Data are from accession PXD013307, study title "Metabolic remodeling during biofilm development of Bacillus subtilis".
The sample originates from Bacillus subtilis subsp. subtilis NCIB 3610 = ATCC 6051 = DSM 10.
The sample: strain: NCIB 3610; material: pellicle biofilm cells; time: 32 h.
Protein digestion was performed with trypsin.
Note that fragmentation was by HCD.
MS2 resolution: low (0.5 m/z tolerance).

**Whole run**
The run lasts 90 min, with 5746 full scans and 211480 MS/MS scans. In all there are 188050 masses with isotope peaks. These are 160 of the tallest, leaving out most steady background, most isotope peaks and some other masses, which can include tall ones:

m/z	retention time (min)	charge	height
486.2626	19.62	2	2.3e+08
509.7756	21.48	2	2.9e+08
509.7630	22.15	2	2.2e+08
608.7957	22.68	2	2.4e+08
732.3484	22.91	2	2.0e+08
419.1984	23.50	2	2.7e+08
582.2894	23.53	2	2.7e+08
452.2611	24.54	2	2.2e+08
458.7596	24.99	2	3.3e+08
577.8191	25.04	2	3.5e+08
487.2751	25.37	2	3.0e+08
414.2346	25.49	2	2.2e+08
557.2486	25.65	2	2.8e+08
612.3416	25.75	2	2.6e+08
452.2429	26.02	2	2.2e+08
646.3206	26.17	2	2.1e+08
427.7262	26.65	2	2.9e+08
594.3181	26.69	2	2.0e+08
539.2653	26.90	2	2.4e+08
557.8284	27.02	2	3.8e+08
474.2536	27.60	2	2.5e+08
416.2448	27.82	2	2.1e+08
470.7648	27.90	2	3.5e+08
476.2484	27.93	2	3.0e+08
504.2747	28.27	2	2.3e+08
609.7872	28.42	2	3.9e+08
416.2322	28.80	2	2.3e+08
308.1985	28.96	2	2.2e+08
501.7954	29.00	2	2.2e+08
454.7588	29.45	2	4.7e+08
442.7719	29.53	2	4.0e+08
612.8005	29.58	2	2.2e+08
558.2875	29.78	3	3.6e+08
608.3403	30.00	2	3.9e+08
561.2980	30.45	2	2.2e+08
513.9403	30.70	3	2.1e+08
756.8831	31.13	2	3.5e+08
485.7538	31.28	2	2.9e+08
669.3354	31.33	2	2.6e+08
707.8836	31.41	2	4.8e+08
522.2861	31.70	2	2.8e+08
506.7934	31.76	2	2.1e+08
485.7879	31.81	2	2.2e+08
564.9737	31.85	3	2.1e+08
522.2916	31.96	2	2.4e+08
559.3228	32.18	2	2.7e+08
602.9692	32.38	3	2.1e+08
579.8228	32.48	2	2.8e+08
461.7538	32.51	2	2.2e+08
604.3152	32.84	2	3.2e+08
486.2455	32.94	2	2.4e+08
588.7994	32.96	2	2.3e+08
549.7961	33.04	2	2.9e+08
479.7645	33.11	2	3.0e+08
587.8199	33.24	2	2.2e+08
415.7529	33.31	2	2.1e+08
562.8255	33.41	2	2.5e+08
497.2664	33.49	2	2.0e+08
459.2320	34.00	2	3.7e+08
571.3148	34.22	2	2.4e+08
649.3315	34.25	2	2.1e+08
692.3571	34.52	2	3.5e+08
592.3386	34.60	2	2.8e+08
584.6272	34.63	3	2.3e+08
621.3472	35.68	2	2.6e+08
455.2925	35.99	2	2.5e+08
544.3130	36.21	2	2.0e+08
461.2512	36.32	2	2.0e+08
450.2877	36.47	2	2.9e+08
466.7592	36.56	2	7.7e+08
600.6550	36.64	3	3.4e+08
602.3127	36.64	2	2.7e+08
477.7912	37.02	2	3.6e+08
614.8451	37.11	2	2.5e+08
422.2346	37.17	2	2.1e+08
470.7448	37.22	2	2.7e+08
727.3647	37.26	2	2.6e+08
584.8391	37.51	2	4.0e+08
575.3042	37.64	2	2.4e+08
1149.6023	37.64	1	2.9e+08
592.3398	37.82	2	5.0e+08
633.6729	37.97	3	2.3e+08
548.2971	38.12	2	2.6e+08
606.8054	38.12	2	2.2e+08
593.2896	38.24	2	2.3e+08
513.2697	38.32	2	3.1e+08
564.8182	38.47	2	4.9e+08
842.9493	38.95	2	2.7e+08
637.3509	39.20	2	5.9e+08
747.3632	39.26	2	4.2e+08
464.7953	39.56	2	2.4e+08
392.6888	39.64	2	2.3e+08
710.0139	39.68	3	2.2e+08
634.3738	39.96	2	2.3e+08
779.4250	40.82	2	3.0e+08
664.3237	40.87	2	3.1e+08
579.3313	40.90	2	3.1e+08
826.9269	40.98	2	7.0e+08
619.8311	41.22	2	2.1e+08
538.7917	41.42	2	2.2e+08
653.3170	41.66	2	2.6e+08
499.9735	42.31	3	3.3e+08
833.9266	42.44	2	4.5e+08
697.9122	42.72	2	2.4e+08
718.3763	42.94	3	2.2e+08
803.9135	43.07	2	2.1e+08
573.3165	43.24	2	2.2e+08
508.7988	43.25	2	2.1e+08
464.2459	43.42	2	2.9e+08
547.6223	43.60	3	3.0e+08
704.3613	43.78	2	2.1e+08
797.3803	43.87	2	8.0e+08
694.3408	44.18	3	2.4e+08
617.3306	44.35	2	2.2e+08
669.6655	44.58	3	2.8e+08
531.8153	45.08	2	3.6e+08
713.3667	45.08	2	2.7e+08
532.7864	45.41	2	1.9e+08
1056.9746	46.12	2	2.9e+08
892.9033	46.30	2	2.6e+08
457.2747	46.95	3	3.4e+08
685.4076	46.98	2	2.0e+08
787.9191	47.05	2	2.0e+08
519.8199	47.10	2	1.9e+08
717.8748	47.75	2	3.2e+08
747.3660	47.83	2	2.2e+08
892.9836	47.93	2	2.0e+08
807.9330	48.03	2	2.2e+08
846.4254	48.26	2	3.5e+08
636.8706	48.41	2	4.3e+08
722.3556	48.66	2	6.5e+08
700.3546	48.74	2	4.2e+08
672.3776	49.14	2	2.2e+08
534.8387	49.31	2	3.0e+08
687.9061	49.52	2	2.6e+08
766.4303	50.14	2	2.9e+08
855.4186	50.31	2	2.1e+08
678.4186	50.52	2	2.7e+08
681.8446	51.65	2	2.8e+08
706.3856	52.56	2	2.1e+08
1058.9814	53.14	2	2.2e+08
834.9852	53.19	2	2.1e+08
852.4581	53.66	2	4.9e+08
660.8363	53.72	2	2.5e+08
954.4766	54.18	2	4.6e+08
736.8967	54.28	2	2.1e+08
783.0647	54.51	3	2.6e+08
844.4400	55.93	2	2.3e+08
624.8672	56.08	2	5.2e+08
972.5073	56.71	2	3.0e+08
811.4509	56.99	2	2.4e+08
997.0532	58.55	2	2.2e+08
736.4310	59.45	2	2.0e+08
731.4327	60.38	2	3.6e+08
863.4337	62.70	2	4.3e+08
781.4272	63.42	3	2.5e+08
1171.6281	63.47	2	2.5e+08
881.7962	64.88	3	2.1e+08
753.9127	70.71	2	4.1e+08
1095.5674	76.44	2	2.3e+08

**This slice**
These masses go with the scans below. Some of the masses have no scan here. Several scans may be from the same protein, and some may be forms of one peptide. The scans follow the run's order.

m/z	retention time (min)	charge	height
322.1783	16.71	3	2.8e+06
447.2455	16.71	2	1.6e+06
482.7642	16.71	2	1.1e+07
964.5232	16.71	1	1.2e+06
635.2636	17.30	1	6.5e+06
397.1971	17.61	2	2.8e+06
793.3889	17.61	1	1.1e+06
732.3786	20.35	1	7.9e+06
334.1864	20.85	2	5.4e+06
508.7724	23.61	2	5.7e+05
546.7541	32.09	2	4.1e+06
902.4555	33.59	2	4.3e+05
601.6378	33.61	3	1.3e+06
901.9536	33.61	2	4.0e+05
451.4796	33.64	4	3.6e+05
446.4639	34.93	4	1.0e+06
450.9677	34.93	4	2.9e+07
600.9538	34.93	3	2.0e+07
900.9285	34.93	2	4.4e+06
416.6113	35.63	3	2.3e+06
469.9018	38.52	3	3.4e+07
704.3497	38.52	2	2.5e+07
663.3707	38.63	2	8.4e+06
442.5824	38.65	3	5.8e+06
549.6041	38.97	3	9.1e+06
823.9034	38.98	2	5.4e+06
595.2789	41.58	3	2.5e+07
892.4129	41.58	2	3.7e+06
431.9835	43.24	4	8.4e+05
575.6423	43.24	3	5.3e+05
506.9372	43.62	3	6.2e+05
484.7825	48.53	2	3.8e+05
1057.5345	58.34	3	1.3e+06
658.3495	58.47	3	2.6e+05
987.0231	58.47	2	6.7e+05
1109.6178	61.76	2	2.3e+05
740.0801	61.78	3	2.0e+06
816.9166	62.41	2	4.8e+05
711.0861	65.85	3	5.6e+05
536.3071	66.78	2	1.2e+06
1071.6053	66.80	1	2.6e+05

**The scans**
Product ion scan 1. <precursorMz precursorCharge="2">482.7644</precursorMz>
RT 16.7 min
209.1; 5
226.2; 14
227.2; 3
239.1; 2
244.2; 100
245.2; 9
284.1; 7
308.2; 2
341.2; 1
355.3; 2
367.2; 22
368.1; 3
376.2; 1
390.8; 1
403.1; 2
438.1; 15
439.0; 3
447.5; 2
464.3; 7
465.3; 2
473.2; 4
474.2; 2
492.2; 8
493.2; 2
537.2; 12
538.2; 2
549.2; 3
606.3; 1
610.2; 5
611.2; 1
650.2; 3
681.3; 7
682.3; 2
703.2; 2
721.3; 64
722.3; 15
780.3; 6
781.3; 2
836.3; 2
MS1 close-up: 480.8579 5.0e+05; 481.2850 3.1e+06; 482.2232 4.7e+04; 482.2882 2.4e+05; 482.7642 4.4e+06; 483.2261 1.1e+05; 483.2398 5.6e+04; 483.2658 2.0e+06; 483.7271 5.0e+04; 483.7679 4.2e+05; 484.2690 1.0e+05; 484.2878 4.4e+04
ID: ALVAHGGDPK 99%
Source protein: Cyclo(L-leucyl-L-leucyl) synthase (yvmC, O34351)
Assignments: [(244.2, "y2"), (721.3, "b8"), (722.3, "b8 M+1"), (226.2, "y2-H2O"), (492.2, "b5"), (284.1, "b3"), (681.3, "y7"), (464.3, "a5"), (780.3, "y8"), (610.2, "y6"), (473.2, "y5"), (549.2, "b6"), (355.3, "b4"), (703.2, "b8-H2O"), (682.3, "y7 M+1"), (781.3, "y8 M+1"), (493.2, "b5 M+1"), (606.3, "b7"), (611.2, "y6 M+1")]

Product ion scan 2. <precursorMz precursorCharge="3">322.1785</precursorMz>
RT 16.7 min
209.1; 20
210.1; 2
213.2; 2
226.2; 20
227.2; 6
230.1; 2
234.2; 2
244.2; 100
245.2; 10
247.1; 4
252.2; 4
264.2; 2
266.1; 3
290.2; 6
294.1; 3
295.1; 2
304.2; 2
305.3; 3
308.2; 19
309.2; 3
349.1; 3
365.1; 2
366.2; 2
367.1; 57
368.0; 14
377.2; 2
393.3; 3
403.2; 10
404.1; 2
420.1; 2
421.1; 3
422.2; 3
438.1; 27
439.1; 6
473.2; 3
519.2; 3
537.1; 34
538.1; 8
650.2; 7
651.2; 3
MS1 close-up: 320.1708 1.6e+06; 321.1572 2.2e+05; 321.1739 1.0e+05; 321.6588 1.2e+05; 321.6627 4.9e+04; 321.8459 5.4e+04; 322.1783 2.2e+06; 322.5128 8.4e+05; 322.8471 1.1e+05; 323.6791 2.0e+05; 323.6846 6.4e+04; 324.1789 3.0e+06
ID: ALVAHGGDPK 90%
Source protein: Cyclo(L-leucyl-L-leucyl) synthase (yvmC, O34351)
Assignments: [(244.2, "y2"), (226.2, "y2-H2O"), (473.2, "y5")]

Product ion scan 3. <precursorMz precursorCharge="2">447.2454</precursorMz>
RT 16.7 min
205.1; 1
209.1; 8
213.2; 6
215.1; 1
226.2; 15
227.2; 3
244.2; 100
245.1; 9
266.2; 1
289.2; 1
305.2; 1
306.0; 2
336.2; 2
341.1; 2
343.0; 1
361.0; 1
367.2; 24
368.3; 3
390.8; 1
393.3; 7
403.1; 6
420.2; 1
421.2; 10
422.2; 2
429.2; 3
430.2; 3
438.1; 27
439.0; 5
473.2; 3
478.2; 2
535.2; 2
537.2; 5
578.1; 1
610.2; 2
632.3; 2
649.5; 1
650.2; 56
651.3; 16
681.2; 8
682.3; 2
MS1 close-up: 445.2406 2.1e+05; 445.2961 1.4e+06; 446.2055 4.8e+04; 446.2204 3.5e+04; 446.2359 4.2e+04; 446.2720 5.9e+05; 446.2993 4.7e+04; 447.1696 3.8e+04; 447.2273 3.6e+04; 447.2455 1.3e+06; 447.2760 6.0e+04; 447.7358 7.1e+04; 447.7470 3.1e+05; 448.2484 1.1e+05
Relative to scan 1, this peptide measures about 71.04 Da lighter. The two peak together, so the shorter may have broken off the longer in the ion source. The peaks in common include scan 1's y2, y5, y6 and y7. Moved by the same mass: that scan's b3 to 213.2 (b2 here), b5 to 421.2 (b4 here), b6 to 478.2 (b5 here), b7 to 535.2 (b6 here), b8 to 650.2 (b7 here).
ID: LVAHGGDPK 99%
Source protein: Cyclo(L-leucyl-L-leucyl) synthase (yvmC, O34351)
Assignments: [(244.2, "y2"), (650.2, "b7"), (438.1, "precursor-H2O^2+"), (651.3, "b7 M+1"), (226.2, "y2-H2O"), (421.2, "b4"), (209.1, "y4^2+"), (681.2, "y7"), (393.3, "a4"), (403.1, "b4-H2O"), (213.2, "b2"), (473.2, "y5"), (610.2, "y6"), (478.2, "b5"), (632.3, "b7-H2O"), (682.3, "y7 M+1"), (422.2, "b4 M+1"), (535.2, "b6")]

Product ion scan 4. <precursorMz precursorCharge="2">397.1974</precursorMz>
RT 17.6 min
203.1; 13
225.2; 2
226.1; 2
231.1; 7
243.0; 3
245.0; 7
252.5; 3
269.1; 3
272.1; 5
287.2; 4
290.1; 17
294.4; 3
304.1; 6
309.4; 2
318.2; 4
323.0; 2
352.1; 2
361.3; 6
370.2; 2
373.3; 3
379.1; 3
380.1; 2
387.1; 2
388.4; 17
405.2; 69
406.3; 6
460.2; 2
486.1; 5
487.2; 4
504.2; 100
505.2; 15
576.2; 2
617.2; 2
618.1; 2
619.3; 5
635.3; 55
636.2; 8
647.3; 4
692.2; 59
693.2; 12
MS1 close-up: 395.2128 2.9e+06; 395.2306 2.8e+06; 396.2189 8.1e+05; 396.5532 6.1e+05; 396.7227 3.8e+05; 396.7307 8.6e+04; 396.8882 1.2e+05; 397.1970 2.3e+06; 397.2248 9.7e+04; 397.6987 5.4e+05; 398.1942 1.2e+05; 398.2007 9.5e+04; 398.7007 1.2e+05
ID: TGMVTER 99%
Source protein: Cyclo(L-leucyl-L-leucyl) synthase (yvmC, O34351)
Assignments: [(504.2, "y4"), (405.2, "y3"), (692.2, "y6"), (635.3, "y5"), (388.4, "precursor-H2O^2+"), (290.1, "b3"), (505.2, "y4 M+1"), (693.2, "y6 M+1"), (636.2, "y5 M+1"), (406.3, "y3 M+1"), (304.1, "y2"), (619.3, "b6"), (272.1, "b3-H2O"), (486.1, "y4-H2O"), (287.2, "y2-NH3"), (318.2, "y5^2+"), (387.1, "y3-H2O")]

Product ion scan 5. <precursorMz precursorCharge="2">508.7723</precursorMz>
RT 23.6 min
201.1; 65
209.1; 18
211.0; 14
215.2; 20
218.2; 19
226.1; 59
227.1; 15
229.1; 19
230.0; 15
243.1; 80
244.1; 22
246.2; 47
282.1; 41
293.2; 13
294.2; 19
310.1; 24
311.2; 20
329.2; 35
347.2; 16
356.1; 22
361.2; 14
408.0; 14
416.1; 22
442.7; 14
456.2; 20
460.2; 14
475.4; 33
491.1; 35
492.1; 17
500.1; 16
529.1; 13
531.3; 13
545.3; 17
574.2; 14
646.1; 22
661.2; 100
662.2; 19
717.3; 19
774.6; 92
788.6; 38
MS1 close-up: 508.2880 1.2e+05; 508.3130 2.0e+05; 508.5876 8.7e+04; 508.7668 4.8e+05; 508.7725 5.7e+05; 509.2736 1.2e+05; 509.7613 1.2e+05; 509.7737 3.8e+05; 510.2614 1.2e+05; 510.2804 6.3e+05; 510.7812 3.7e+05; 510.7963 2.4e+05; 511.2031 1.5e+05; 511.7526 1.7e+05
ID: NQISVNDVK 95%
Source protein: Protein PhoH2 (ylaK, O07635)
Assignments: [(661.2, "y6"), (774.6, "y7"), (243.1, "b2"), (226.1, "b2-NH3"), (246.2, "y2"), (475.4, "y4"), (356.1, "b3"), (215.2, "a2"), (662.2, "y6 M+1"), (229.1, "y2-NH3 or y4-H2O^2+"), (500.1, "precursor-H2O^2+"), (361.2, "y3"), (574.2, "y5")]

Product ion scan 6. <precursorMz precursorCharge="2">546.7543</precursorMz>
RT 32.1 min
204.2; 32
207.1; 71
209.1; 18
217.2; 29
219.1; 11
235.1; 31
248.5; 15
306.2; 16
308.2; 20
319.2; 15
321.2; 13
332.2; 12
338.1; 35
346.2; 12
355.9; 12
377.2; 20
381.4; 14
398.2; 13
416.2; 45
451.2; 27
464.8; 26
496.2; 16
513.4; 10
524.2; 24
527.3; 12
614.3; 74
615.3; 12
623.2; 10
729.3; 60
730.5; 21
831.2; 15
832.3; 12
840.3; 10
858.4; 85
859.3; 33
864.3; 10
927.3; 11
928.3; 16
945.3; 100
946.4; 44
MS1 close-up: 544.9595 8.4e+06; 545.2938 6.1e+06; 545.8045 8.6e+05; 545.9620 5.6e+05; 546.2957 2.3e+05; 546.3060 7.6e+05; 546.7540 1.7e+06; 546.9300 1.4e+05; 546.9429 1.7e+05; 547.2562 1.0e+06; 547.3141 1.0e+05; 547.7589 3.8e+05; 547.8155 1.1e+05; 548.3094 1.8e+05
ID: FSEDYIYR 99%
Source protein: Cyclo(L-leucyl-L-leucyl) synthase (yvmC, O34351)
Assignments: [(945.3, "y7"), (858.4, "y6"), (614.3, "y4"), (207.1, "a2"), (729.3, "y5"), (946.4, "y7 M+1"), (338.1, "y2"), (859.3, "y6 M+1"), (235.1, "b2"), (451.2, "y3"), (730.5, "y5 M+1"), (928.3, "y7-NH3"), (615.3, "y4 M+1"), (840.3, "y6-H2O")]

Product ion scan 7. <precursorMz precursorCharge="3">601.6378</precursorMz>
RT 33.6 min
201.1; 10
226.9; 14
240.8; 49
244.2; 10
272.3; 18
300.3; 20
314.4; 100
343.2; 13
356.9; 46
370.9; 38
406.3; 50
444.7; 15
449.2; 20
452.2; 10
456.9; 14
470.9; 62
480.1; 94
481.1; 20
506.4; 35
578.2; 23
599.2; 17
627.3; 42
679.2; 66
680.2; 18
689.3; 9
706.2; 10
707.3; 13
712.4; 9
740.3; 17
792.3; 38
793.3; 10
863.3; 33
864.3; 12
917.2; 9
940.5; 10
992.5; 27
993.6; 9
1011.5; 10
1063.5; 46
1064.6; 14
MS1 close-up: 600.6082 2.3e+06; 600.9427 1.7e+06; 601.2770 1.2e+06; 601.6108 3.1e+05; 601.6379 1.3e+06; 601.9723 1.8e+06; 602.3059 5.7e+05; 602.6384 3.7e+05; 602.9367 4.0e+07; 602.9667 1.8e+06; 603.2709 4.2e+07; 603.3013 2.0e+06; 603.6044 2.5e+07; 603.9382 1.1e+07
ID: RSVHFIAEALTENC[Carbamidomethyl]R 99%
Source protein: Cyclo(L-leucyl-L-leucyl) synthase (yvmC, O34351)
Assignments: [(314.4, "b5^2+ or b8^3+"), (480.1, "b4"), (679.2, "y5"), (470.9, "b8^2+"), (406.3, "b7^2+"), (240.8, "b4^2+"), (1063.5, "y9"), (627.3, "b5"), (792.3, "y6"), (370.9, "b6^2+"), (506.4, "b9^2+"), (863.3, "y7"), (578.2, "y4"), (481.1, "b4 M+1"), (449.2, "y3"), (680.2, "y5 M+1"), (740.3, "b6"), (1064.6, "y9 M+1"), (343.2, "b3"), (864.3, "y7 M+1"), (793.3, "y6 M+1"), (940.5, "b8"), (452.2, "a4 or b12^3+"), (1011.5, "b9"), (244.2, "b2"), (712.4, "a6")]

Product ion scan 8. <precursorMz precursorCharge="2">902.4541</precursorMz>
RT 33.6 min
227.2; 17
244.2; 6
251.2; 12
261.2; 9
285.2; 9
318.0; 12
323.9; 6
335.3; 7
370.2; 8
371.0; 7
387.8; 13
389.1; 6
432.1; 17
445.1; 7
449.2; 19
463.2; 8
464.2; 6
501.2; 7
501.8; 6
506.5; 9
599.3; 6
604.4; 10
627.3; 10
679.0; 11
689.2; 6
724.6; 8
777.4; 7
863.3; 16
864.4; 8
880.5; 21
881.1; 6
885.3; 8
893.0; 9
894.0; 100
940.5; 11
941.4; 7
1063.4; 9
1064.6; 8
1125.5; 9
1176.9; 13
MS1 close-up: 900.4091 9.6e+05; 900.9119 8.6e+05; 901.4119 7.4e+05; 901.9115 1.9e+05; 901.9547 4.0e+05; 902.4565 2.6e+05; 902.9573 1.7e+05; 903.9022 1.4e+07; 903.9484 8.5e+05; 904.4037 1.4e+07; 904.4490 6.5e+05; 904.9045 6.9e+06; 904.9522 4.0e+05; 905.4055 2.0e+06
ID: RSVHFIAEALTENC[Carbamidomethyl]R with an M+1 precursor 99%
Source protein: Cyclo(L-leucyl-L-leucyl) synthase (yvmC, O34351)
Assignments: [(449.2, "y3"), (432.1, "y3-NH3 or y7^2+"), (227.2, "b2-NH3"), (863.3, "y7"), (318.0, "y2-NH3"), (679.0, "y5"), (940.5, "b8"), (627.3, "b5"), (1063.4, "y9"), (893.0, "precursor-H2O^2+"), (506.5, "b9^2+"), (463.2, "b4-NH3"), (864.4, "y7 M+1"), (1064.6, "y9 M+1"), (941.4, "b8 M+1"), (335.3, "y2"), (599.3, "a5"), (244.2, "b2")]

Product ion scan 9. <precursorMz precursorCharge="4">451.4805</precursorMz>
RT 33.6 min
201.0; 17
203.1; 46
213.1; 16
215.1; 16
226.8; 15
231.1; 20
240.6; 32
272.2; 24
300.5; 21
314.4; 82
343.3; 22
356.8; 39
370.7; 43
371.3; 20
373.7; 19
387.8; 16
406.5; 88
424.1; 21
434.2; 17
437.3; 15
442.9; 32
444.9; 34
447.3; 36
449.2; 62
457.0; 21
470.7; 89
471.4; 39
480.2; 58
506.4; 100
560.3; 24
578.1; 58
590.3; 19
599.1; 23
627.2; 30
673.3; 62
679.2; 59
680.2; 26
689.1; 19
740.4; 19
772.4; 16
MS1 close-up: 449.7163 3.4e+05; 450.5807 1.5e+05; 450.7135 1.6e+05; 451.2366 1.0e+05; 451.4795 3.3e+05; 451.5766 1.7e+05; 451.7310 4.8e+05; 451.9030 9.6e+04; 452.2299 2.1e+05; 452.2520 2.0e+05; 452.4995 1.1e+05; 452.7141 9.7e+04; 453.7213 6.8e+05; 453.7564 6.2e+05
The same neutral mass as scan 7, at another charge and at about the same time. The peaks in common include scan 7's b6, b6^2+, b7^2+, b8^2+, b9^2+, y3, y4 and y5.
ID: RSVHFIAEALTENC[Carbamidomethyl]R 99%
Source protein: Cyclo(L-leucyl-L-leucyl) synthase (yvmC, O34351)
Assignments: [(506.4, "b9^2+"), (470.7, "b8^2+"), (406.5, "b7^2+"), (314.4, "b5^2+ or b8^3+"), (449.2, "y3"), (679.2, "y5"), (578.1, "y4"), (480.2, "b4"), (370.7, "b6^2+"), (240.6, "b4^2+"), (627.2, "b5"), (680.2, "y5 M+1"), (343.3, "b3"), (740.4, "b6")]

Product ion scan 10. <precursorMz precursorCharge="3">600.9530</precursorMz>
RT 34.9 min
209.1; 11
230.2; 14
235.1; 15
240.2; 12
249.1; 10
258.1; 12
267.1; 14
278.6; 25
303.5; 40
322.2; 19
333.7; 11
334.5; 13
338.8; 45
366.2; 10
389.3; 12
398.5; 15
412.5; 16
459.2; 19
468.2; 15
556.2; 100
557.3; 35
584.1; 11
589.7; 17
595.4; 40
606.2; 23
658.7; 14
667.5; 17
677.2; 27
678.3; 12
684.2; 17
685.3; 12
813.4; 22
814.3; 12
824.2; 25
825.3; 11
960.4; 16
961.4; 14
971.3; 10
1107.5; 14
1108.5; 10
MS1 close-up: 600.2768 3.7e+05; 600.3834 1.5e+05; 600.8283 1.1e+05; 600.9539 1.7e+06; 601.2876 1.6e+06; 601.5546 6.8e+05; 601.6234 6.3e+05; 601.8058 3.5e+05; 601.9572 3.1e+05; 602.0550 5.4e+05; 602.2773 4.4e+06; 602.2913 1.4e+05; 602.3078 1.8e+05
ID: QEVEHAFFEQPHFR 99%
Source protein: Cyclo(L-leucyl-L-leucyl) synthase (yvmC, O34351)
Assignments: [(556.2, "y4"), (338.8, "b6-H2O^2+"), (557.3, "y4 M+1"), (677.2, "b6-NH3"), (278.6, "y4^2+"), (606.2, "b5-NH3"), (813.4, "y6"), (459.2, "y3"), (322.2, "y2"), (589.7, "y9^2+"), (684.2, "y5"), (960.4, "y7"), (468.2, "b4-H2O"), (230.2, "y3^2+ or a2"), (1107.5, "y8"), (658.7, "y10^2+"), (258.1, "b2"), (678.3, "b6-NH3 M+1"), (814.3, "y6 M+1"), (1108.5, "y8 M+1")]

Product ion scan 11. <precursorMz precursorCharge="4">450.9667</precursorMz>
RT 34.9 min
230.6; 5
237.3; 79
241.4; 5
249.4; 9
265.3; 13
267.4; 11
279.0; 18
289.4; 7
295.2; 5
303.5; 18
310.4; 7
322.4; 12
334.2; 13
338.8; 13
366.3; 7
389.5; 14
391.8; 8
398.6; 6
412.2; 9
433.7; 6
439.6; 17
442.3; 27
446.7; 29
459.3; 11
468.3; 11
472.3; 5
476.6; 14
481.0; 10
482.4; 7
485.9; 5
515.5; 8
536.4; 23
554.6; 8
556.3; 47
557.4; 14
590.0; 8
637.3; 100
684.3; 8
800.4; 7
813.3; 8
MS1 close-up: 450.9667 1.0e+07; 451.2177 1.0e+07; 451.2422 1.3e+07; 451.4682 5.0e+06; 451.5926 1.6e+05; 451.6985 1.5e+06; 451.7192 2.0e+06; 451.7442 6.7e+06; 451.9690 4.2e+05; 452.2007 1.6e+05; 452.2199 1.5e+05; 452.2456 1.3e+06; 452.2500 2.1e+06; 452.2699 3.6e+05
The same neutral mass as scan 10, at another charge and at about the same time. The peaks in common include that scan's y2, y3, y4, y5, y6 and y9^2+.
ID: QEVEHAFFEQPHFR 99%
Source protein: Cyclo(L-leucyl-L-leucyl) synthase (yvmC, O34351)
Assignments: [(556.3, "y4"), (446.7, "precursor-H2O^4+"), (439.6, "y10^3+"), (557.4, "y4 M+1"), (322.4, "y2"), (459.3, "y3"), (468.3, "b4-H2O"), (481.0, "y7^2+"), (412.2, "b7-H2O^2+"), (813.3, "y6"), (684.3, "y5"), (515.5, "y12^3+"), (590.0, "y9^2+"), (554.6, "y8^2+"), (482.4, "y11^3+"), (485.9, "b8-H2O^2+")]

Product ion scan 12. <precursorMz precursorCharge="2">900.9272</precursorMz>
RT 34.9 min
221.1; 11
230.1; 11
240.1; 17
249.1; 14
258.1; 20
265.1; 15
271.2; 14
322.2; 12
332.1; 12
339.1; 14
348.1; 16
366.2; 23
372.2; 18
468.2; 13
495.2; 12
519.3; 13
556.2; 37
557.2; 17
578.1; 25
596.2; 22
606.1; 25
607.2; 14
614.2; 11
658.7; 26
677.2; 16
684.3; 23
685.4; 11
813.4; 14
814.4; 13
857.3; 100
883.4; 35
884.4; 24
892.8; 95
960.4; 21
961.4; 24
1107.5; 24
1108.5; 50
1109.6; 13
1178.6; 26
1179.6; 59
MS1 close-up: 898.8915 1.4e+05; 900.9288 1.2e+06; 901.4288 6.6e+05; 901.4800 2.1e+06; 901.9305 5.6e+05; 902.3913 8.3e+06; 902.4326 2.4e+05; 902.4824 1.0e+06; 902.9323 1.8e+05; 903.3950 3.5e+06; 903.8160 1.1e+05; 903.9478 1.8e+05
The same neutral mass as scan 11, at another charge and at about the same time. Recurring here: that scan's y2, y4, y5 and y6.
ID: QEVEHAFFEQPHFR 99%
Source protein: Cyclo(L-leucyl-L-leucyl) synthase (yvmC, O34351)
Assignments: [(892.8, "precursor-NH3^2+"), (556.2, "y4"), (1178.6, "y9"), (606.1, "b5-NH3"), (1107.5, "y8"), (684.3, "y5"), (960.4, "y7"), (258.1, "b2"), (557.2, "y4 M+1"), (240.1, "b2-H2O"), (677.2, "b6-NH3"), (813.4, "y6"), (339.1, "b3-H2O"), (468.2, "b4-H2O"), (322.2, "y2"), (685.4, "y5 M+1"), (230.1, "a2")]

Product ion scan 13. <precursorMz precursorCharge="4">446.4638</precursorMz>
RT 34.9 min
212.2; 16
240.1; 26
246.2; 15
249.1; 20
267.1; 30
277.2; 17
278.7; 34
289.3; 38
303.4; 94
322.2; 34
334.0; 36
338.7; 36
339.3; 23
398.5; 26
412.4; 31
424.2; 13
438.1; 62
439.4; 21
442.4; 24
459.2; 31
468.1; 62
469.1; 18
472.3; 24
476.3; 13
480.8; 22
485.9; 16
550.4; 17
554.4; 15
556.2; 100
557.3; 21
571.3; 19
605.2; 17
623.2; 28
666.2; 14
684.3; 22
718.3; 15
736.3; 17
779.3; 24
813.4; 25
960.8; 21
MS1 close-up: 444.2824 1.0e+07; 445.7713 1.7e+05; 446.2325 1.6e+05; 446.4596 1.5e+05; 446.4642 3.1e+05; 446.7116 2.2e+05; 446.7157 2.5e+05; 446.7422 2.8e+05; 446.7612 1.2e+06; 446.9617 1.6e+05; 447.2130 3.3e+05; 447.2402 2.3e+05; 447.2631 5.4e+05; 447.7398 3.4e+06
ID: QEVE[Dehydrated]HAFFEQPHFR 45%; else QE[Dehydrated]VEHAFFEQPHFR 40%; else other 15%
Source protein: Cyclo(L-leucyl-L-leucyl) synthase (yvmC, O34351)
Assignments, taking the likeliest candidate: [(556.2, "y4"), (303.4, "b5^2+"), (468.1, "b4"), (338.7, "b6^2+"), (322.2, "y2"), (278.7, "y4^2+"), (412.4, "b7^2+"), (459.2, "y3"), (240.1, "b2-H2O"), (813.4, "y6"), (480.8, "y7^2+"), (684.3, "y5"), (557.3, "y4 M+1"), (439.4, "y10^3+"), (469.1, "b4 M+1"), (550.4, "b9^2+"), (605.2, "b5"), (485.9, "b8^2+"), (554.4, "y8^2+"), (476.3, "y11^3+")]

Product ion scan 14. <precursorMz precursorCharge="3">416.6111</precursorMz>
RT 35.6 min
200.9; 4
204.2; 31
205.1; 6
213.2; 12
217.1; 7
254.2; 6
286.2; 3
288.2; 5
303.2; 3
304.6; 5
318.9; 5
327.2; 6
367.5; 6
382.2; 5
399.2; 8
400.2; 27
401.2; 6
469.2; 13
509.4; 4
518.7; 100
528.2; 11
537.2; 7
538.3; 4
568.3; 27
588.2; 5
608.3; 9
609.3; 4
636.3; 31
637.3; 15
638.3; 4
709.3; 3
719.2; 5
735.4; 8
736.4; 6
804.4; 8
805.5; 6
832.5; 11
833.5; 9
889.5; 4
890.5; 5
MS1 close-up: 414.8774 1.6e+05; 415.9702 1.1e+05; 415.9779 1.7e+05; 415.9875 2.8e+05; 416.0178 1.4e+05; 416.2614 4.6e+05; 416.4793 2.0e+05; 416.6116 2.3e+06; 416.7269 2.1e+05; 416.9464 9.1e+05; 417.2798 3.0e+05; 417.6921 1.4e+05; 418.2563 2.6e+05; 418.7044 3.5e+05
ID: LVVARPIVPVGK 99%
Source protein: Protein PhoH2 (ylaK, O07635)
Assignments: [(518.7, "y10^2+"), (636.3, "b6"), (204.2, "y2"), (400.2, "y4"), (568.3, "y11^2+"), (637.3, "b6 M+1"), (469.2, "y9^2+"), (213.2, "b2"), (401.2, "y4 M+1"), (318.9, "b6^2+"), (286.2, "y3-NH3"), (303.2, "y3"), (709.3, "y7")]

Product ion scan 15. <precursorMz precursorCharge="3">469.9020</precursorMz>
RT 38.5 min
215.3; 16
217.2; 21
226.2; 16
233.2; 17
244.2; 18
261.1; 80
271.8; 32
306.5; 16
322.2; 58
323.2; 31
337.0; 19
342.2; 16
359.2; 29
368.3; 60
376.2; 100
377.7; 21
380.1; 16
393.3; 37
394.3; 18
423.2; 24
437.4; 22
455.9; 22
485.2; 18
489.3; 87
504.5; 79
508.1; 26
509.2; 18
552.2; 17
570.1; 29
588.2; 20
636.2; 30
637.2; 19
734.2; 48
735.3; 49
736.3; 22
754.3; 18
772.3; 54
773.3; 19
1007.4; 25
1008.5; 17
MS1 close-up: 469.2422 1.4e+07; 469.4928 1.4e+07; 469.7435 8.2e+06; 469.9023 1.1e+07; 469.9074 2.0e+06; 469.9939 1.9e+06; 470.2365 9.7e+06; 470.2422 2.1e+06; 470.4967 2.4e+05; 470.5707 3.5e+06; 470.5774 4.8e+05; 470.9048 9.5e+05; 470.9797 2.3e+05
ID: AIHTFSDFIDNK 99%
Source protein: Cyclo(L-leucyl-L-leucyl) synthase (yvmC, O34351)
Assignments: [(376.2, "y3 or y6^2+"), (489.3, "y4"), (261.1, "y2"), (322.2, "b3"), (772.3, "b7"), (636.2, "y5"), (359.2, "y3-NH3"), (423.2, "b4"), (377.7, "b7-H2O^2+"), (773.3, "b7 M+1"), (552.2, "b5-H2O")]

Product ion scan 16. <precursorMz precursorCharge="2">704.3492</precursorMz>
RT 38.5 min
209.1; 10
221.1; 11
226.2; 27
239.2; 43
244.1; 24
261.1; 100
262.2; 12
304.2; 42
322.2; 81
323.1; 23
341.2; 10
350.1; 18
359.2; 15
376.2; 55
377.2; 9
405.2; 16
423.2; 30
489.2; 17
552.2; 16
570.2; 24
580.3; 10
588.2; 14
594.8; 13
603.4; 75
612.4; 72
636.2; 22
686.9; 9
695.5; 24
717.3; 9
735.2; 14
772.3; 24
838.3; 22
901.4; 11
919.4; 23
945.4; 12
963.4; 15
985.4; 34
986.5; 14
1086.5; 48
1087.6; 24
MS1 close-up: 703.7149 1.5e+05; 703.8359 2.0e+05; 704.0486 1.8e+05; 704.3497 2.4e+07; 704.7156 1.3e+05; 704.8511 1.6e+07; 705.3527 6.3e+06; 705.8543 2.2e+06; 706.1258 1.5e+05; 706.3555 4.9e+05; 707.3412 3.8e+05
The same neutral mass as scan 15, at another charge and at about the same time. Recurring here: scan 15's b3, b4, b7, y2, y4 and y5.
ID: AIHTFSDFIDNK 99%
Source protein: Cyclo(L-leucyl-L-leucyl) synthase (yvmC, O34351)
Assignments: [(261.1, "y2"), (322.2, "b3"), (603.4, "y10-H2O^2+"), (612.4, "y10^2+"), (376.2, "y3"), (1086.5, "y9"), (304.2, "b3-H2O"), (985.4, "y8"), (423.2, "b4"), (244.1, "y2-NH3"), (772.3, "b7"), (570.2, "b5"), (695.5, "precursor-H2O^2+"), (1087.6, "y9 M+1"), (919.4, "b8"), (838.3, "y7"), (636.2, "y5"), (489.2, "y4"), (405.2, "b4-H2O"), (552.2, "b5-H2O"), (359.2, "y3-NH3"), (986.5, "y8 M+1"), (901.4, "b8-H2O"), (377.2, "y3 M+1")]

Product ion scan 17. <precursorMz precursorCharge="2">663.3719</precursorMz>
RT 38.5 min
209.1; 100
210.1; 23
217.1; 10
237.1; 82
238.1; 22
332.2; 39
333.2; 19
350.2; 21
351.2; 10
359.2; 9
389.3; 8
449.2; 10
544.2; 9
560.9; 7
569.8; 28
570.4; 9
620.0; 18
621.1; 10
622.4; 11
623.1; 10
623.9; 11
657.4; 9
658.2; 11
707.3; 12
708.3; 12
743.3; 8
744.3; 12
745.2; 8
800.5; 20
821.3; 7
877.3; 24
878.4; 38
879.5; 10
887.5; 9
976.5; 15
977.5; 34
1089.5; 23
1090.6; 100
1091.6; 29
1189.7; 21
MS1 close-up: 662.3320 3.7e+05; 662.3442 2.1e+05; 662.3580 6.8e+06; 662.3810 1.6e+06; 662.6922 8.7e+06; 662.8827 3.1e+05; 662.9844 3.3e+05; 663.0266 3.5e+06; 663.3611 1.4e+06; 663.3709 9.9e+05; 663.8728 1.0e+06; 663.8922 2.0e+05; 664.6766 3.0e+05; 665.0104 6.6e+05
ID: HVLVGISPFNSR 90%
Source protein: Cyclo(L-leucyl-L-leucyl) synthase (yvmC, O34351)
Assignments: [(209.1, "a2"), (237.1, "b2"), (332.2, "b3-H2O"), (877.3, "y8"), (1089.5, "y10"), (350.2, "b3"), (976.5, "y9"), (707.3, "y6"), (449.2, "b4"), (359.2, "y3-NH3")]

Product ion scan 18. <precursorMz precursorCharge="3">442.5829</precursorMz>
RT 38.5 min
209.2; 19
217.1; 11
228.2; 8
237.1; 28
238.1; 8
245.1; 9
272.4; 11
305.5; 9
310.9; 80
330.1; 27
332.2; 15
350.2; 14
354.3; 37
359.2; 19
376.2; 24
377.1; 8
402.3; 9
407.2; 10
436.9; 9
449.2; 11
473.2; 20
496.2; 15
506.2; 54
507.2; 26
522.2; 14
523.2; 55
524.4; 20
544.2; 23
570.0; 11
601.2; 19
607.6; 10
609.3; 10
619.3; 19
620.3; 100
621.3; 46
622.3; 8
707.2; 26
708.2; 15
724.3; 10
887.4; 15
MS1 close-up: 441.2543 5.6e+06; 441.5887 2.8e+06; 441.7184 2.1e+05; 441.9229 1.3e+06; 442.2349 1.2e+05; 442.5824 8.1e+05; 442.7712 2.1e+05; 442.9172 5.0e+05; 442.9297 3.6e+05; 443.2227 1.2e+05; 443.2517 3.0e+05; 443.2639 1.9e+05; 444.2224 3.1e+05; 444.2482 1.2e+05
The same neutral mass as scan 17, at another charge and at about the same time. Recurring here: that scan's b2, b3, b4 and y6.
ID: HVLVGISPFNSR 99%
Source protein: Cyclo(L-leucyl-L-leucyl) synthase (yvmC, O34351)
Assignments: [(620.3, "y5"), (523.2, "y4"), (506.2, "b5"), (621.3, "y5 M+1"), (354.3, "y6^2+"), (237.1, "b2"), (707.2, "y6"), (376.2, "y3"), (209.2, "a2"), (619.3, "b6"), (708.2, "y6 M+1"), (332.2, "b3-H2O"), (350.2, "b3"), (449.2, "b4"), (377.1, "y3 M+1")]

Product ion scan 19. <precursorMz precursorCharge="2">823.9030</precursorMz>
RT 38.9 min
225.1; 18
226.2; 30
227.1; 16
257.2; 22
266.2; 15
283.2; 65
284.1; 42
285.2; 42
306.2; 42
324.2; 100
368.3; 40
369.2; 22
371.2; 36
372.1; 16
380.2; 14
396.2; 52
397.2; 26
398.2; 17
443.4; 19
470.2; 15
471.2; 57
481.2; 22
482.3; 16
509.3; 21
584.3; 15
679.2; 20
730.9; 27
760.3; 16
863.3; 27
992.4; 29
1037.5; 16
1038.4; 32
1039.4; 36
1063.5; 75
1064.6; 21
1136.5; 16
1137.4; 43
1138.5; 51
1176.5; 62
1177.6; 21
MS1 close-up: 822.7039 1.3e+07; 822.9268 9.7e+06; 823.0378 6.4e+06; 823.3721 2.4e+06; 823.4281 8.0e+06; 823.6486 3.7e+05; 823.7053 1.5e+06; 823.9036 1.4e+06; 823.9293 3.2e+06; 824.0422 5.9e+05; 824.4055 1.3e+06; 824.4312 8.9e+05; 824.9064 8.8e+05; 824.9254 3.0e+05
Against scan 7, the neutral mass is about 156.10 Da lighter. The peaks in common include that scan's y5, y7 and y9. Moved by the same mass: scan 7's b4 to 324.2 (b3 here), b5 to 471.2 (b4 here), b6 to 584.3 (b5 here).
ID: SVHFIAEALTENC[Carbamidomethyl]R 99%
Source protein: Cyclo(L-leucyl-L-leucyl) synthase (yvmC, O34351)
Assignments: [(324.2, "b3"), (1063.5, "y9"), (1176.5, "y10"), (471.2, "b4"), (306.2, "b3-H2O"), (992.4, "y8"), (863.3, "y7"), (730.9, "y12^2+"), (1064.6, "y9 M+1"), (1177.6, "y10 M+1"), (679.2, "y5"), (584.3, "b5")]

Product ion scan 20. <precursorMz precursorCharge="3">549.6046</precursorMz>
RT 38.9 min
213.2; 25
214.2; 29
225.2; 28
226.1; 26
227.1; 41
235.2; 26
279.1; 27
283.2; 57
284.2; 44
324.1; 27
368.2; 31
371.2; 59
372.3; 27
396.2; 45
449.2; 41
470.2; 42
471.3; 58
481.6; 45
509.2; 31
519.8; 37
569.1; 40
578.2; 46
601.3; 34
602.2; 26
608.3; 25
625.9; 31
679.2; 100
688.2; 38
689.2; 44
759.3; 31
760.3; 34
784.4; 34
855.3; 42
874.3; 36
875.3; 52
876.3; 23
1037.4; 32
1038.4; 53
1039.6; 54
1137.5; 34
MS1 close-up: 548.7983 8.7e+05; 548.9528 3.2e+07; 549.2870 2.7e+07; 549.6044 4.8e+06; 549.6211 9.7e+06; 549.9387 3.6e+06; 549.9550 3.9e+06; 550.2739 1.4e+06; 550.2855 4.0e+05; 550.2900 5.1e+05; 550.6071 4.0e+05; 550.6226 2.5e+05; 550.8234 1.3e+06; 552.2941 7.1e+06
Same neutral mass as scan 19, in a different charge state and at about the same time. The peaks in common include that scan's b3, b4 and y5.
ID: SVHFIAEALTENC[Carbamidomethyl]R 99%
Source protein: Cyclo(L-leucyl-L-leucyl) synthase (yvmC, O34351)
Assignments: [(679.2, "y5"), (471.3, "b4"), (578.2, "y4"), (449.2, "y3"), (784.4, "b7"), (225.2, "y3^2+"), (324.1, "b3")]

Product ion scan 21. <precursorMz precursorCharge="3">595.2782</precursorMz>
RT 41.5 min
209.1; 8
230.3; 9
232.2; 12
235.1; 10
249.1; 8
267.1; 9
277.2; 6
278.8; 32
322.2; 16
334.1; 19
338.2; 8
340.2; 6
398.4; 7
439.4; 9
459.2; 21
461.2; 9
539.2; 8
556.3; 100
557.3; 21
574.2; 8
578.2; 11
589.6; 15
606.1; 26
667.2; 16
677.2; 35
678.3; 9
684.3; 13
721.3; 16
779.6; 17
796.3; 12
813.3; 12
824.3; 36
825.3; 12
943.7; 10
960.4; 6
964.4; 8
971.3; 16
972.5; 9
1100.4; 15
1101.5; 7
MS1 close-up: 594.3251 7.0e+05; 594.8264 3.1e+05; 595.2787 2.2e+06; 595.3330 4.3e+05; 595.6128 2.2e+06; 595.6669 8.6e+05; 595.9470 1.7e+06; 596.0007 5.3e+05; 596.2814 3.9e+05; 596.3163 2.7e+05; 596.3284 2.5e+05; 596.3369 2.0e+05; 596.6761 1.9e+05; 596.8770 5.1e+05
Against scan 10, the neutral mass is about 17.02 Da lighter. Recurring here: that scan's y2, y3, y4, y4^2+, y5, y6 and y7.
ID: [Gln->pyro-Glu]-QEVEHAFFEQPHFR 99%
Source protein: Cyclo(L-leucyl-L-leucyl) synthase (yvmC, O34351)
Assignments: [(556.3, "y4"), (824.3, "b7"), (677.2, "b6"), (278.8, "y4^2+"), (606.1, "b5"), (459.2, "y3"), (557.3, "y4 M+1"), (322.2, "y2"), (971.3, "b8"), (667.2, "y5-NH3"), (1100.4, "b9"), (684.3, "y5"), (796.3, "y6-NH3 or b13-H2O^2+"), (825.3, "b7 M+1"), (813.3, "y6"), (578.2, "a5"), (235.1, "b4^2+"), (230.3, "y3^2+"), (439.4, "y10^3+"), (678.3, "b6 M+1"), (539.2, "y4-NH3"), (1101.5, "b9 M+1"), (340.2, "b3"), (960.4, "y7")]

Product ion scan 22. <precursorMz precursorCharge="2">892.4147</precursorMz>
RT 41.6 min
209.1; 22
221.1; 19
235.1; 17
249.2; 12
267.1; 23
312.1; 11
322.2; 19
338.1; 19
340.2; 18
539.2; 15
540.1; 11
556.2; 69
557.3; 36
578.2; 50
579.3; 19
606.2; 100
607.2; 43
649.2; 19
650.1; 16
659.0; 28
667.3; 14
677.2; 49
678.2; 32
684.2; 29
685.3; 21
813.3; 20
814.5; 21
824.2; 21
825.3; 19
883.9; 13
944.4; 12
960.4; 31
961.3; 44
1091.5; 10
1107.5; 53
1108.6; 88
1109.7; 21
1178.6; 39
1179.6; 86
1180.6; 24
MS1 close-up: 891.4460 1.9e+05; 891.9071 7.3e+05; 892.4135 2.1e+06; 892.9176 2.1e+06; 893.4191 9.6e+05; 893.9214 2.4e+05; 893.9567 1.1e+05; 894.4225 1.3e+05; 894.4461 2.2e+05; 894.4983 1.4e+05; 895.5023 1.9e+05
Same neutral mass as scan 21, in a different charge state and at about the same time. Shared peaks include scan 21's b5, b6, b7, y2, y4, y5, y6 and y7.
ID: [Gln->pyro-Glu]-QEVEHAFFEQPHFR 99%
Source protein: Cyclo(L-leucyl-L-leucyl) synthase (yvmC, O34351)
Assignments: [(606.2, "b5"), (556.2, "y4"), (1107.5, "y8"), (578.2, "a5"), (677.2, "b6"), (607.2, "b5 M+1"), (1178.6, "y9"), (960.4, "y7"), (684.2, "y5"), (824.2, "b7"), (813.3, "y6"), (649.2, "a6"), (322.2, "y2"), (340.2, "b3"), (539.2, "y4-NH3"), (667.3, "y5-NH3"), (312.1, "a3")]

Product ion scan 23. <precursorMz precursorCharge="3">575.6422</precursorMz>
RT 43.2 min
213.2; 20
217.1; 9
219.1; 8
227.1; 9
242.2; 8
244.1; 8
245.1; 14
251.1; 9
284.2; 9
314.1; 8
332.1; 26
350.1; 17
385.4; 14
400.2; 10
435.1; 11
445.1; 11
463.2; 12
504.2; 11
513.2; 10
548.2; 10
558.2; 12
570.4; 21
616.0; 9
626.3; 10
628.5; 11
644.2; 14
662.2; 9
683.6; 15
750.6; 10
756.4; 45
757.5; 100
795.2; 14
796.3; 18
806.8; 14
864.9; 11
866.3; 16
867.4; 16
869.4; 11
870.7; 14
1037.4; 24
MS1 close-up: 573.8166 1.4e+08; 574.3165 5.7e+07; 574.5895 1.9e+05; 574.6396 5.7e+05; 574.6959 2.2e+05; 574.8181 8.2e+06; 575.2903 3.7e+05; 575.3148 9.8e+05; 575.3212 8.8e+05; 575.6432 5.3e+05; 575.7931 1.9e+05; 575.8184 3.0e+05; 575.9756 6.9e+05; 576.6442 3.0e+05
ID: LVFDDEHIWGIRPK 99%
Source protein: Protein PhoH2 (ylaK, O07635)
Assignments: [(756.4, "y6"), (332.1, "a3"), (570.4, "y5"), (213.2, "b2"), (683.6, "y11^2+"), (806.8, "y13^2+"), (869.4, "y7"), (504.2, "y8^2+"), (435.1, "y7^2+"), (400.2, "y3"), (513.2, "y4"), (626.3, "y10^2+"), (227.1, "y2-NH3"), (244.1, "y2")]

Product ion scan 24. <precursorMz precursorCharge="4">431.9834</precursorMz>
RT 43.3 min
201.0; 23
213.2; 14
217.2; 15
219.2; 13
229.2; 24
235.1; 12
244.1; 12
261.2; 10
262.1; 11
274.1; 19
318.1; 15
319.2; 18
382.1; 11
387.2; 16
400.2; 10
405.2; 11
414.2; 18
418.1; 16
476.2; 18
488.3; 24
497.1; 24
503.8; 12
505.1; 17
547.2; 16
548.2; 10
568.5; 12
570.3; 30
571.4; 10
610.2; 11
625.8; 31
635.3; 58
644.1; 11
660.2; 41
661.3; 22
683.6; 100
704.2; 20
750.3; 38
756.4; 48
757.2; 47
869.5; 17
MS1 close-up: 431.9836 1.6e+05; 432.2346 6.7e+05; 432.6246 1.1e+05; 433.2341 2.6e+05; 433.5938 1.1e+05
The same neutral mass as scan 23, at another charge and at about the same time. Recurring here: that scan's y2, y3, y5, y6, y7, y8^2+, y10^2+ and y11^2+.
ID: LVFDDEHIWGIRPK 99%
Source protein: Protein PhoH2 (ylaK, O07635)
Assignments: [(683.6, "y11^2+"), (756.4, "y6"), (625.8, "y10^2+"), (570.3, "y5"), (476.2, "b8-H2O^2+"), (869.5, "y7"), (505.1, "y12^3+"), (213.2, "b2"), (568.5, "y9^2+"), (244.1, "y2"), (503.8, "y8^2+"), (382.1, "y3-H2O"), (571.4, "y5 M+1"), (400.2, "y3")]

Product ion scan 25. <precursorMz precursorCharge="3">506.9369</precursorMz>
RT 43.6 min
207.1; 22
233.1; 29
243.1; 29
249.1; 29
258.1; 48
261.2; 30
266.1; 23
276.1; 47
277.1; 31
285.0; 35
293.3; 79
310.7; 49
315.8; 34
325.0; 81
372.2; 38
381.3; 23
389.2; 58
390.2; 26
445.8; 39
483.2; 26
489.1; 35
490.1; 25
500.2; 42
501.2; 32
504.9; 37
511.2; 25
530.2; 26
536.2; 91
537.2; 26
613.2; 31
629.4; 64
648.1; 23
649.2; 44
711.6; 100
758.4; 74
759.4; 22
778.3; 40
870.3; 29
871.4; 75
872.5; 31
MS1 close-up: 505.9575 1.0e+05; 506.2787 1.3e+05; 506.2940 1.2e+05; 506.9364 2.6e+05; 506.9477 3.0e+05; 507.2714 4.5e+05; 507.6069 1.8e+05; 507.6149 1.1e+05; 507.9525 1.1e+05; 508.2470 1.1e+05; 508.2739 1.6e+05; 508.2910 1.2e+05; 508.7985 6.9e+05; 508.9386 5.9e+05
ID: SFHQLQEIFIEK 99%
Source protein: Protein PhoH2 (ylaK, O07635)
Assignments: [(536.2, "y4"), (389.2, "y3"), (276.1, "y2"), (649.2, "y5"), (500.2, "b4"), (778.3, "y6"), (372.2, "b3"), (613.2, "b5"), (870.3, "b7"), (483.2, "b4-NH3 or b8-H2O^2+"), (537.2, "y4 M+1"), (207.1, "a2")]

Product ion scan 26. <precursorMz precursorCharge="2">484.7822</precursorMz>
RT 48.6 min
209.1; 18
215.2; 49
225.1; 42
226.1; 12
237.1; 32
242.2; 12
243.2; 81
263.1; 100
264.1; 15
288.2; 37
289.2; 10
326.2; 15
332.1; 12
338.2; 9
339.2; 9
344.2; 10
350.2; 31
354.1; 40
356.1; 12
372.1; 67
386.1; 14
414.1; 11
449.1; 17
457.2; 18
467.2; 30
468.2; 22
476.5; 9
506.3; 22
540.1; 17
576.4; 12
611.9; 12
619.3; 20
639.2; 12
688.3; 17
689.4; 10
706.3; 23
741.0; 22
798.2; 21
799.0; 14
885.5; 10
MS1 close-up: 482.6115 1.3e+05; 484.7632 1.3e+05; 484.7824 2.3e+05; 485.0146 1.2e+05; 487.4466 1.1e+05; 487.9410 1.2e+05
Compared with scan 18, the neutral mass is about 357.18 Da lighter. Recurring here: that scan's b2, b4 and b5. Shifted by that mass: scan 18's y5 to 263.1 (y2 here).
ID: HVLVGISPF 99%
Source protein: Cyclo(L-leucyl-L-leucyl) synthase (yvmC, O34351)
Assignments: [(263.1, "y2"), (225.1, "b4^2+"), (237.1, "b2"), (350.2, "b3 or y3"), (706.3, "b7"), (506.3, "b5"), (619.3, "y6"), (209.1, "a2"), (449.1, "b4"), (332.1, "y3-H2O or b3-H2O")]

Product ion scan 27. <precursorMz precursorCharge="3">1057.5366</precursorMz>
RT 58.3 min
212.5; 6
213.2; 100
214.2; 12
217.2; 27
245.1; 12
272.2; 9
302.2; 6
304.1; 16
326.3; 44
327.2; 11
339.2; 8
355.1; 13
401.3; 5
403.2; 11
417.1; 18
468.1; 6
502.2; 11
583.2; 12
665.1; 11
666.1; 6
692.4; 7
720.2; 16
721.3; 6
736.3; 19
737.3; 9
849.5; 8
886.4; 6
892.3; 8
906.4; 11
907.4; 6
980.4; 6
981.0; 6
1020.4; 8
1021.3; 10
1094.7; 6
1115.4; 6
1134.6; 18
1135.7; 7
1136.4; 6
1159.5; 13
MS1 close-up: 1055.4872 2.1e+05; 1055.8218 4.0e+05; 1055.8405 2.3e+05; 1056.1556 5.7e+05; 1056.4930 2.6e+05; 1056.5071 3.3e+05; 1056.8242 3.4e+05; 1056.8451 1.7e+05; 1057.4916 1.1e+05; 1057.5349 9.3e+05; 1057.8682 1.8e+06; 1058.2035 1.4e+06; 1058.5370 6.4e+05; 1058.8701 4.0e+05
ID: IVLMGDPEQIDHPYLDSLNNGLAYVVER 90%
Source protein: Protein PhoH2 (ylaK, O07635)
Assignments: [(213.2, "b2"), (326.3, "b3"), (736.3, "y6"), (1134.6, "y10"), (304.1, "y2"), (906.4, "y8"), (403.2, "y3"), (502.2, "y4"), (737.3, "y6 M+1"), (849.5, "y7"), (1020.4, "y9"), (692.4, "y18^3+"), (1135.7, "y10 M+1"), (886.4, "y23^3+"), (1094.7, "y19^2+"), (980.4, "y17^2+"), (907.4, "y8 M+1")]

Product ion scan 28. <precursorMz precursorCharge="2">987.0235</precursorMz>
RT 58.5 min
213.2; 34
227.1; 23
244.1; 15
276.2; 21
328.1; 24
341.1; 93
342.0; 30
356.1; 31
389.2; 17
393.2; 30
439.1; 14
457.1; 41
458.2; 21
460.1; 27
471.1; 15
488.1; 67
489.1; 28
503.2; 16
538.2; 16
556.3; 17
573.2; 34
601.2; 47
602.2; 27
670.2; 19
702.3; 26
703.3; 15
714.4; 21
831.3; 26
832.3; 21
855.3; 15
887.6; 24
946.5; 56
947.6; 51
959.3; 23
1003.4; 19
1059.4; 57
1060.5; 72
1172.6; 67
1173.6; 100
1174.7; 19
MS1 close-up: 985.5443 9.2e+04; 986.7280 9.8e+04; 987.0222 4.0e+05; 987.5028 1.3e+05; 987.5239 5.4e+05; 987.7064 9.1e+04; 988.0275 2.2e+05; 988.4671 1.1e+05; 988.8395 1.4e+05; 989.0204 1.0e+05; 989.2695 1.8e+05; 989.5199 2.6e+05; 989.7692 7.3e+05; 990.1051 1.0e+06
ID: SIPDQFIIIDEAQNLTR 98%
Source protein: Protein PhoH2 (ylaK, O07635)
Assignments: [(1172.6, "y10"), (1059.4, "y9"), (946.5, "y8"), (831.3, "y7"), (702.3, "y6"), (276.2, "y2"), (670.2, "b6-H2O"), (389.2, "y3"), (503.2, "y4"), (703.3, "y6 M+1")]

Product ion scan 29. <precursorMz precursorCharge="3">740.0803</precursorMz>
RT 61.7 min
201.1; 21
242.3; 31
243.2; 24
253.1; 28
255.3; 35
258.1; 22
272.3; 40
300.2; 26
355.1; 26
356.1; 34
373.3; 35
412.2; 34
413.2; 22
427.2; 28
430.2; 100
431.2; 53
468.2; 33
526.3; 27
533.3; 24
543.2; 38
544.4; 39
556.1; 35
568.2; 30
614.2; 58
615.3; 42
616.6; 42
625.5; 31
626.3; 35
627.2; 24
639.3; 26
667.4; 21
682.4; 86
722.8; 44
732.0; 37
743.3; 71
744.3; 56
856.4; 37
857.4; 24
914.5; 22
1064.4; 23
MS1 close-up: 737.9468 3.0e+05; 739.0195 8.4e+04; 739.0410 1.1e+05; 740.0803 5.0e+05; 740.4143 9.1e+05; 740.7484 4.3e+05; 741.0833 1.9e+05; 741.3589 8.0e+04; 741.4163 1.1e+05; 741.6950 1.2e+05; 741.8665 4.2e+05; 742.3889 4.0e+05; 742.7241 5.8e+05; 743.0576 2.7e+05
ID: SVSVLLAGHEAANLLEALGTPR 90%
Source protein: Cyclo(L-leucyl-L-leucyl) synthase (yvmC, O34351)
Assignments: [(430.2, "y4"), (743.3, "y7"), (614.2, "y6"), (272.3, "y2 or y5^2+"), (543.2, "y5"), (856.4, "y8"), (373.3, "y3 or b4"), (468.2, "b5-H2O"), (625.5, "b13^2+"), (568.2, "b12^2+"), (526.3, "y5-NH3"), (355.1, "b4-H2O or y3-H2O"), (300.2, "b6^2+"), (857.4, "y8 M+1"), (1064.4, "b11"), (914.5, "b19-H2O^2+ or y18-H2O^2+")]

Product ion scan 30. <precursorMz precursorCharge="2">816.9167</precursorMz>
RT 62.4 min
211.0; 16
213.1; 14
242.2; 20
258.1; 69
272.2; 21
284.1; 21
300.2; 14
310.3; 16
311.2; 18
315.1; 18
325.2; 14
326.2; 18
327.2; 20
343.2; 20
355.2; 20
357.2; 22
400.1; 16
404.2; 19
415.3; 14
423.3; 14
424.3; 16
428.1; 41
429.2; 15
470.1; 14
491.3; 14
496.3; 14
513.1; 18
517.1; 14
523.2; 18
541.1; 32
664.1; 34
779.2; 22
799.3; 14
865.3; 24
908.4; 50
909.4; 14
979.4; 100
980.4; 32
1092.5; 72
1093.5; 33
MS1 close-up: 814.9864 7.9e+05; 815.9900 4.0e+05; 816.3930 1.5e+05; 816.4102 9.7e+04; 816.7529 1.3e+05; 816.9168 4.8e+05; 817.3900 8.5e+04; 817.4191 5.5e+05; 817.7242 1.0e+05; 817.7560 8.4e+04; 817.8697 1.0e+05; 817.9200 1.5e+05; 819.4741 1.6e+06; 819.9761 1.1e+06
ID: ADAIGLLAEDFLNDR 99%
Source protein: Protein PhoH2 (ylaK, O07635)
Assignments: [(979.4, "y8"), (1092.5, "y9"), (258.1, "b3"), (908.4, "y7"), (428.1, "b5"), (664.1, "y5"), (1093.5, "y9 M+1"), (541.1, "b6"), (980.4, "y8 M+1"), (779.2, "y6"), (343.2, "a4"), (404.2, "y3"), (513.1, "a6"), (523.2, "b6-H2O"), (400.1, "a5"), (429.2, "b5 M+1"), (909.4, "y7 M+1"), (517.1, "y4")]

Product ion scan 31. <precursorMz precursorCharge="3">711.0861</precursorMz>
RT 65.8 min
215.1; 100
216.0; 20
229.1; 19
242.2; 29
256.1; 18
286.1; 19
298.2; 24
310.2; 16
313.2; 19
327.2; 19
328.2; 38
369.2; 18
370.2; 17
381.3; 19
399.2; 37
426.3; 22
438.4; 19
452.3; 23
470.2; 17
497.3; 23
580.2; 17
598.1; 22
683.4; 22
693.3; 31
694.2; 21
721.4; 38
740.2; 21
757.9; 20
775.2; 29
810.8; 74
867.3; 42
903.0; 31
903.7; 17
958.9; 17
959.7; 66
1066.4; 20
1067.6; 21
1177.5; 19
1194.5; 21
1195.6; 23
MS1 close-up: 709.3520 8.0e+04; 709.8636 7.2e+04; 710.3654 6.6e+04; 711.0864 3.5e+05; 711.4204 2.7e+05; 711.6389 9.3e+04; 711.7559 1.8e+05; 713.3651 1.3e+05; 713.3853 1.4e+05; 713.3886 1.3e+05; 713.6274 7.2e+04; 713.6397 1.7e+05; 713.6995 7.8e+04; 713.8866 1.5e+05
ID: TLLALAAGLLQTEDLGIYKK 90%
Source protein: Protein PhoH2 (ylaK, O07635)
Assignments: [(215.1, "b2"), (810.8, "y15^2+"), (867.3, "y16^2+"), (721.4, "y6"), (328.2, "b3"), (399.2, "b4"), (693.3, "b8-H2O"), (903.0, "y17^2+"), (775.2, "y14^2+"), (598.1, "y10^2+"), (683.4, "a8"), (1194.5, "y10"), (1066.4, "y9"), (381.3, "b4-H2O"), (958.9, "y18^2+"), (310.2, "b3-H2O")]

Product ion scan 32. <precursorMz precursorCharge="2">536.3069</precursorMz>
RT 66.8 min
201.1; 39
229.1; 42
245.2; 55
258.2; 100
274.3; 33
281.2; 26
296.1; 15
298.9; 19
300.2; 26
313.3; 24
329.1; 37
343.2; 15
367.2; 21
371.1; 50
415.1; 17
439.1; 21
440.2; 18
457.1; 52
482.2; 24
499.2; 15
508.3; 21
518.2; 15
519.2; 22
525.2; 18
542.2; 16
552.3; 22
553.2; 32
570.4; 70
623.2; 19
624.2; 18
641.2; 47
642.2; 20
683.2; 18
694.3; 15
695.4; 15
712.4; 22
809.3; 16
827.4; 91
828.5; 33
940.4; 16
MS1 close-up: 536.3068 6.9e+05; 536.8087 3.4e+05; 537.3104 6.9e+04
ID: SGLAQLAADLL 99%
Source protein: Protein PhoH2 (ylaK, O07635)
Assignments: [(258.2, "b3"), (827.4, "b9"), (570.4, "b6"), (245.2, "y2"), (457.1, "b5"), (641.2, "b7"), (329.1, "b4"), (828.5, "b9 M+1"), (712.4, "b8"), (552.3, "b6-H2O"), (439.1, "b5-H2O"), (642.2, "b7 M+1"), (623.2, "b7-H2O"), (809.3, "b9-H2O"), (940.4, "b10"), (695.4, "b8-NH3"), (694.3, "b8-H2O")]

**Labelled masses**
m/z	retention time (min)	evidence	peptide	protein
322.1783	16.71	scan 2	ALVAHGGDPK	yvmC
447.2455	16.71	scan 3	LVAHGGDPK	yvmC
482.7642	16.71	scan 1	ALVAHGGDPK	yvmC
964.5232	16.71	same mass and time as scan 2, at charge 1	ALVAHGGDPK	yvmC
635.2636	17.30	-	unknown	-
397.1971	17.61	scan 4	TGMVTER	yvmC
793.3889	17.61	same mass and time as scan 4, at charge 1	TGMVTER	yvmC
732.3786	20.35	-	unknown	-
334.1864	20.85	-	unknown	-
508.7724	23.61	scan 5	NQISVNDVK	ylaK
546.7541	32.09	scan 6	FSEDYIYR	yvmC
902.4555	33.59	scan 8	RSVHFIAEALTENC[Carbamidomethyl]R with an M+1 precursor	yvmC
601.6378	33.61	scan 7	RSVHFIAEALTENC[Carbamidomethyl]R	yvmC
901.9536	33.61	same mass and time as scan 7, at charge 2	RSVHFIAEALTENC[Carbamidomethyl]R	yvmC
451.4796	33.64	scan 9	RSVHFIAEALTENC[Carbamidomethyl]R	yvmC
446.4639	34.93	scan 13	QEVE[Dehydrated]HAFFEQPHFR (site uncertain)	yvmC
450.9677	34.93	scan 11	QEVEHAFFEQPHFR	yvmC
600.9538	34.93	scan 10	QEVEHAFFEQPHFR	yvmC
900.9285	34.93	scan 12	QEVEHAFFEQPHFR	yvmC
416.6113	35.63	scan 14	LVVARPIVPVGK	ylaK
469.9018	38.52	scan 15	AIHTFSDFIDNK	yvmC
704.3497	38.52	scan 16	AIHTFSDFIDNK	yvmC
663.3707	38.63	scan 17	HVLVGISPFNSR	yvmC
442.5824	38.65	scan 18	HVLVGISPFNSR	yvmC
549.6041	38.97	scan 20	SVHFIAEALTENC[Carbamidomethyl]R	yvmC
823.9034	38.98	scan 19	SVHFIAEALTENC[Carbamidomethyl]R	yvmC
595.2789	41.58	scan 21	[Gln->pyro-Glu]-QEVEHAFFEQPHFR	yvmC
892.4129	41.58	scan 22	[Gln->pyro-Glu]-QEVEHAFFEQPHFR	yvmC
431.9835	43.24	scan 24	LVFDDEHIWGIRPK	ylaK
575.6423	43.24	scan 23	LVFDDEHIWGIRPK	ylaK
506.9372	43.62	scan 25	SFHQLQEIFIEK	ylaK
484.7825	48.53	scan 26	HVLVGISPF	yvmC
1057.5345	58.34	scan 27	IVLMGDPEQIDHPYLDSLNNGLAYVVER	ylaK
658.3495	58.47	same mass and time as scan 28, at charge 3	SIPDQFIIIDEAQNLTR	ylaK
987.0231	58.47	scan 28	SIPDQFIIIDEAQNLTR	ylaK
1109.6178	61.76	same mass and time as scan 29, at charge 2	SVSVLLAGHEAANLLEALGTPR	yvmC
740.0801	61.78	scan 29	SVSVLLAGHEAANLLEALGTPR	yvmC
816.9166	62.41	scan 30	ADAIGLLAEDFLNDR	ylaK
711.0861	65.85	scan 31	TLLALAAGLLQTEDLGIYKK	ylaK
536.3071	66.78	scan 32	SGLAQLAADLL	ylaK
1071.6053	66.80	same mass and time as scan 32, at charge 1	SGLAQLAADLL	ylaK

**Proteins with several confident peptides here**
- Scans 1, 2, 3, 4, 6, 7, 8, 9, 10, 11, 12, 13, 15, 16, 17, 18, 19, 20, 21, 22, 26 and 29: 11 peptides of Cyclo(L-leucyl-L-leucyl) synthase (yvmC, O34351). These scans cover residues 2-23, 31-50, 61-82, 103-124 and 131-144 of its 248 residues.
- Scans 5, 14, 23, 24, 25, 27, 28, 30, 31 and 32: 9 peptides of Protein PhoH2 (ylaK, O07635). These scans cover residues 87-98, 137-151, 179-187, 223-236, 266-297, 355-371, 387-414 and 432-442 of its 442 residues.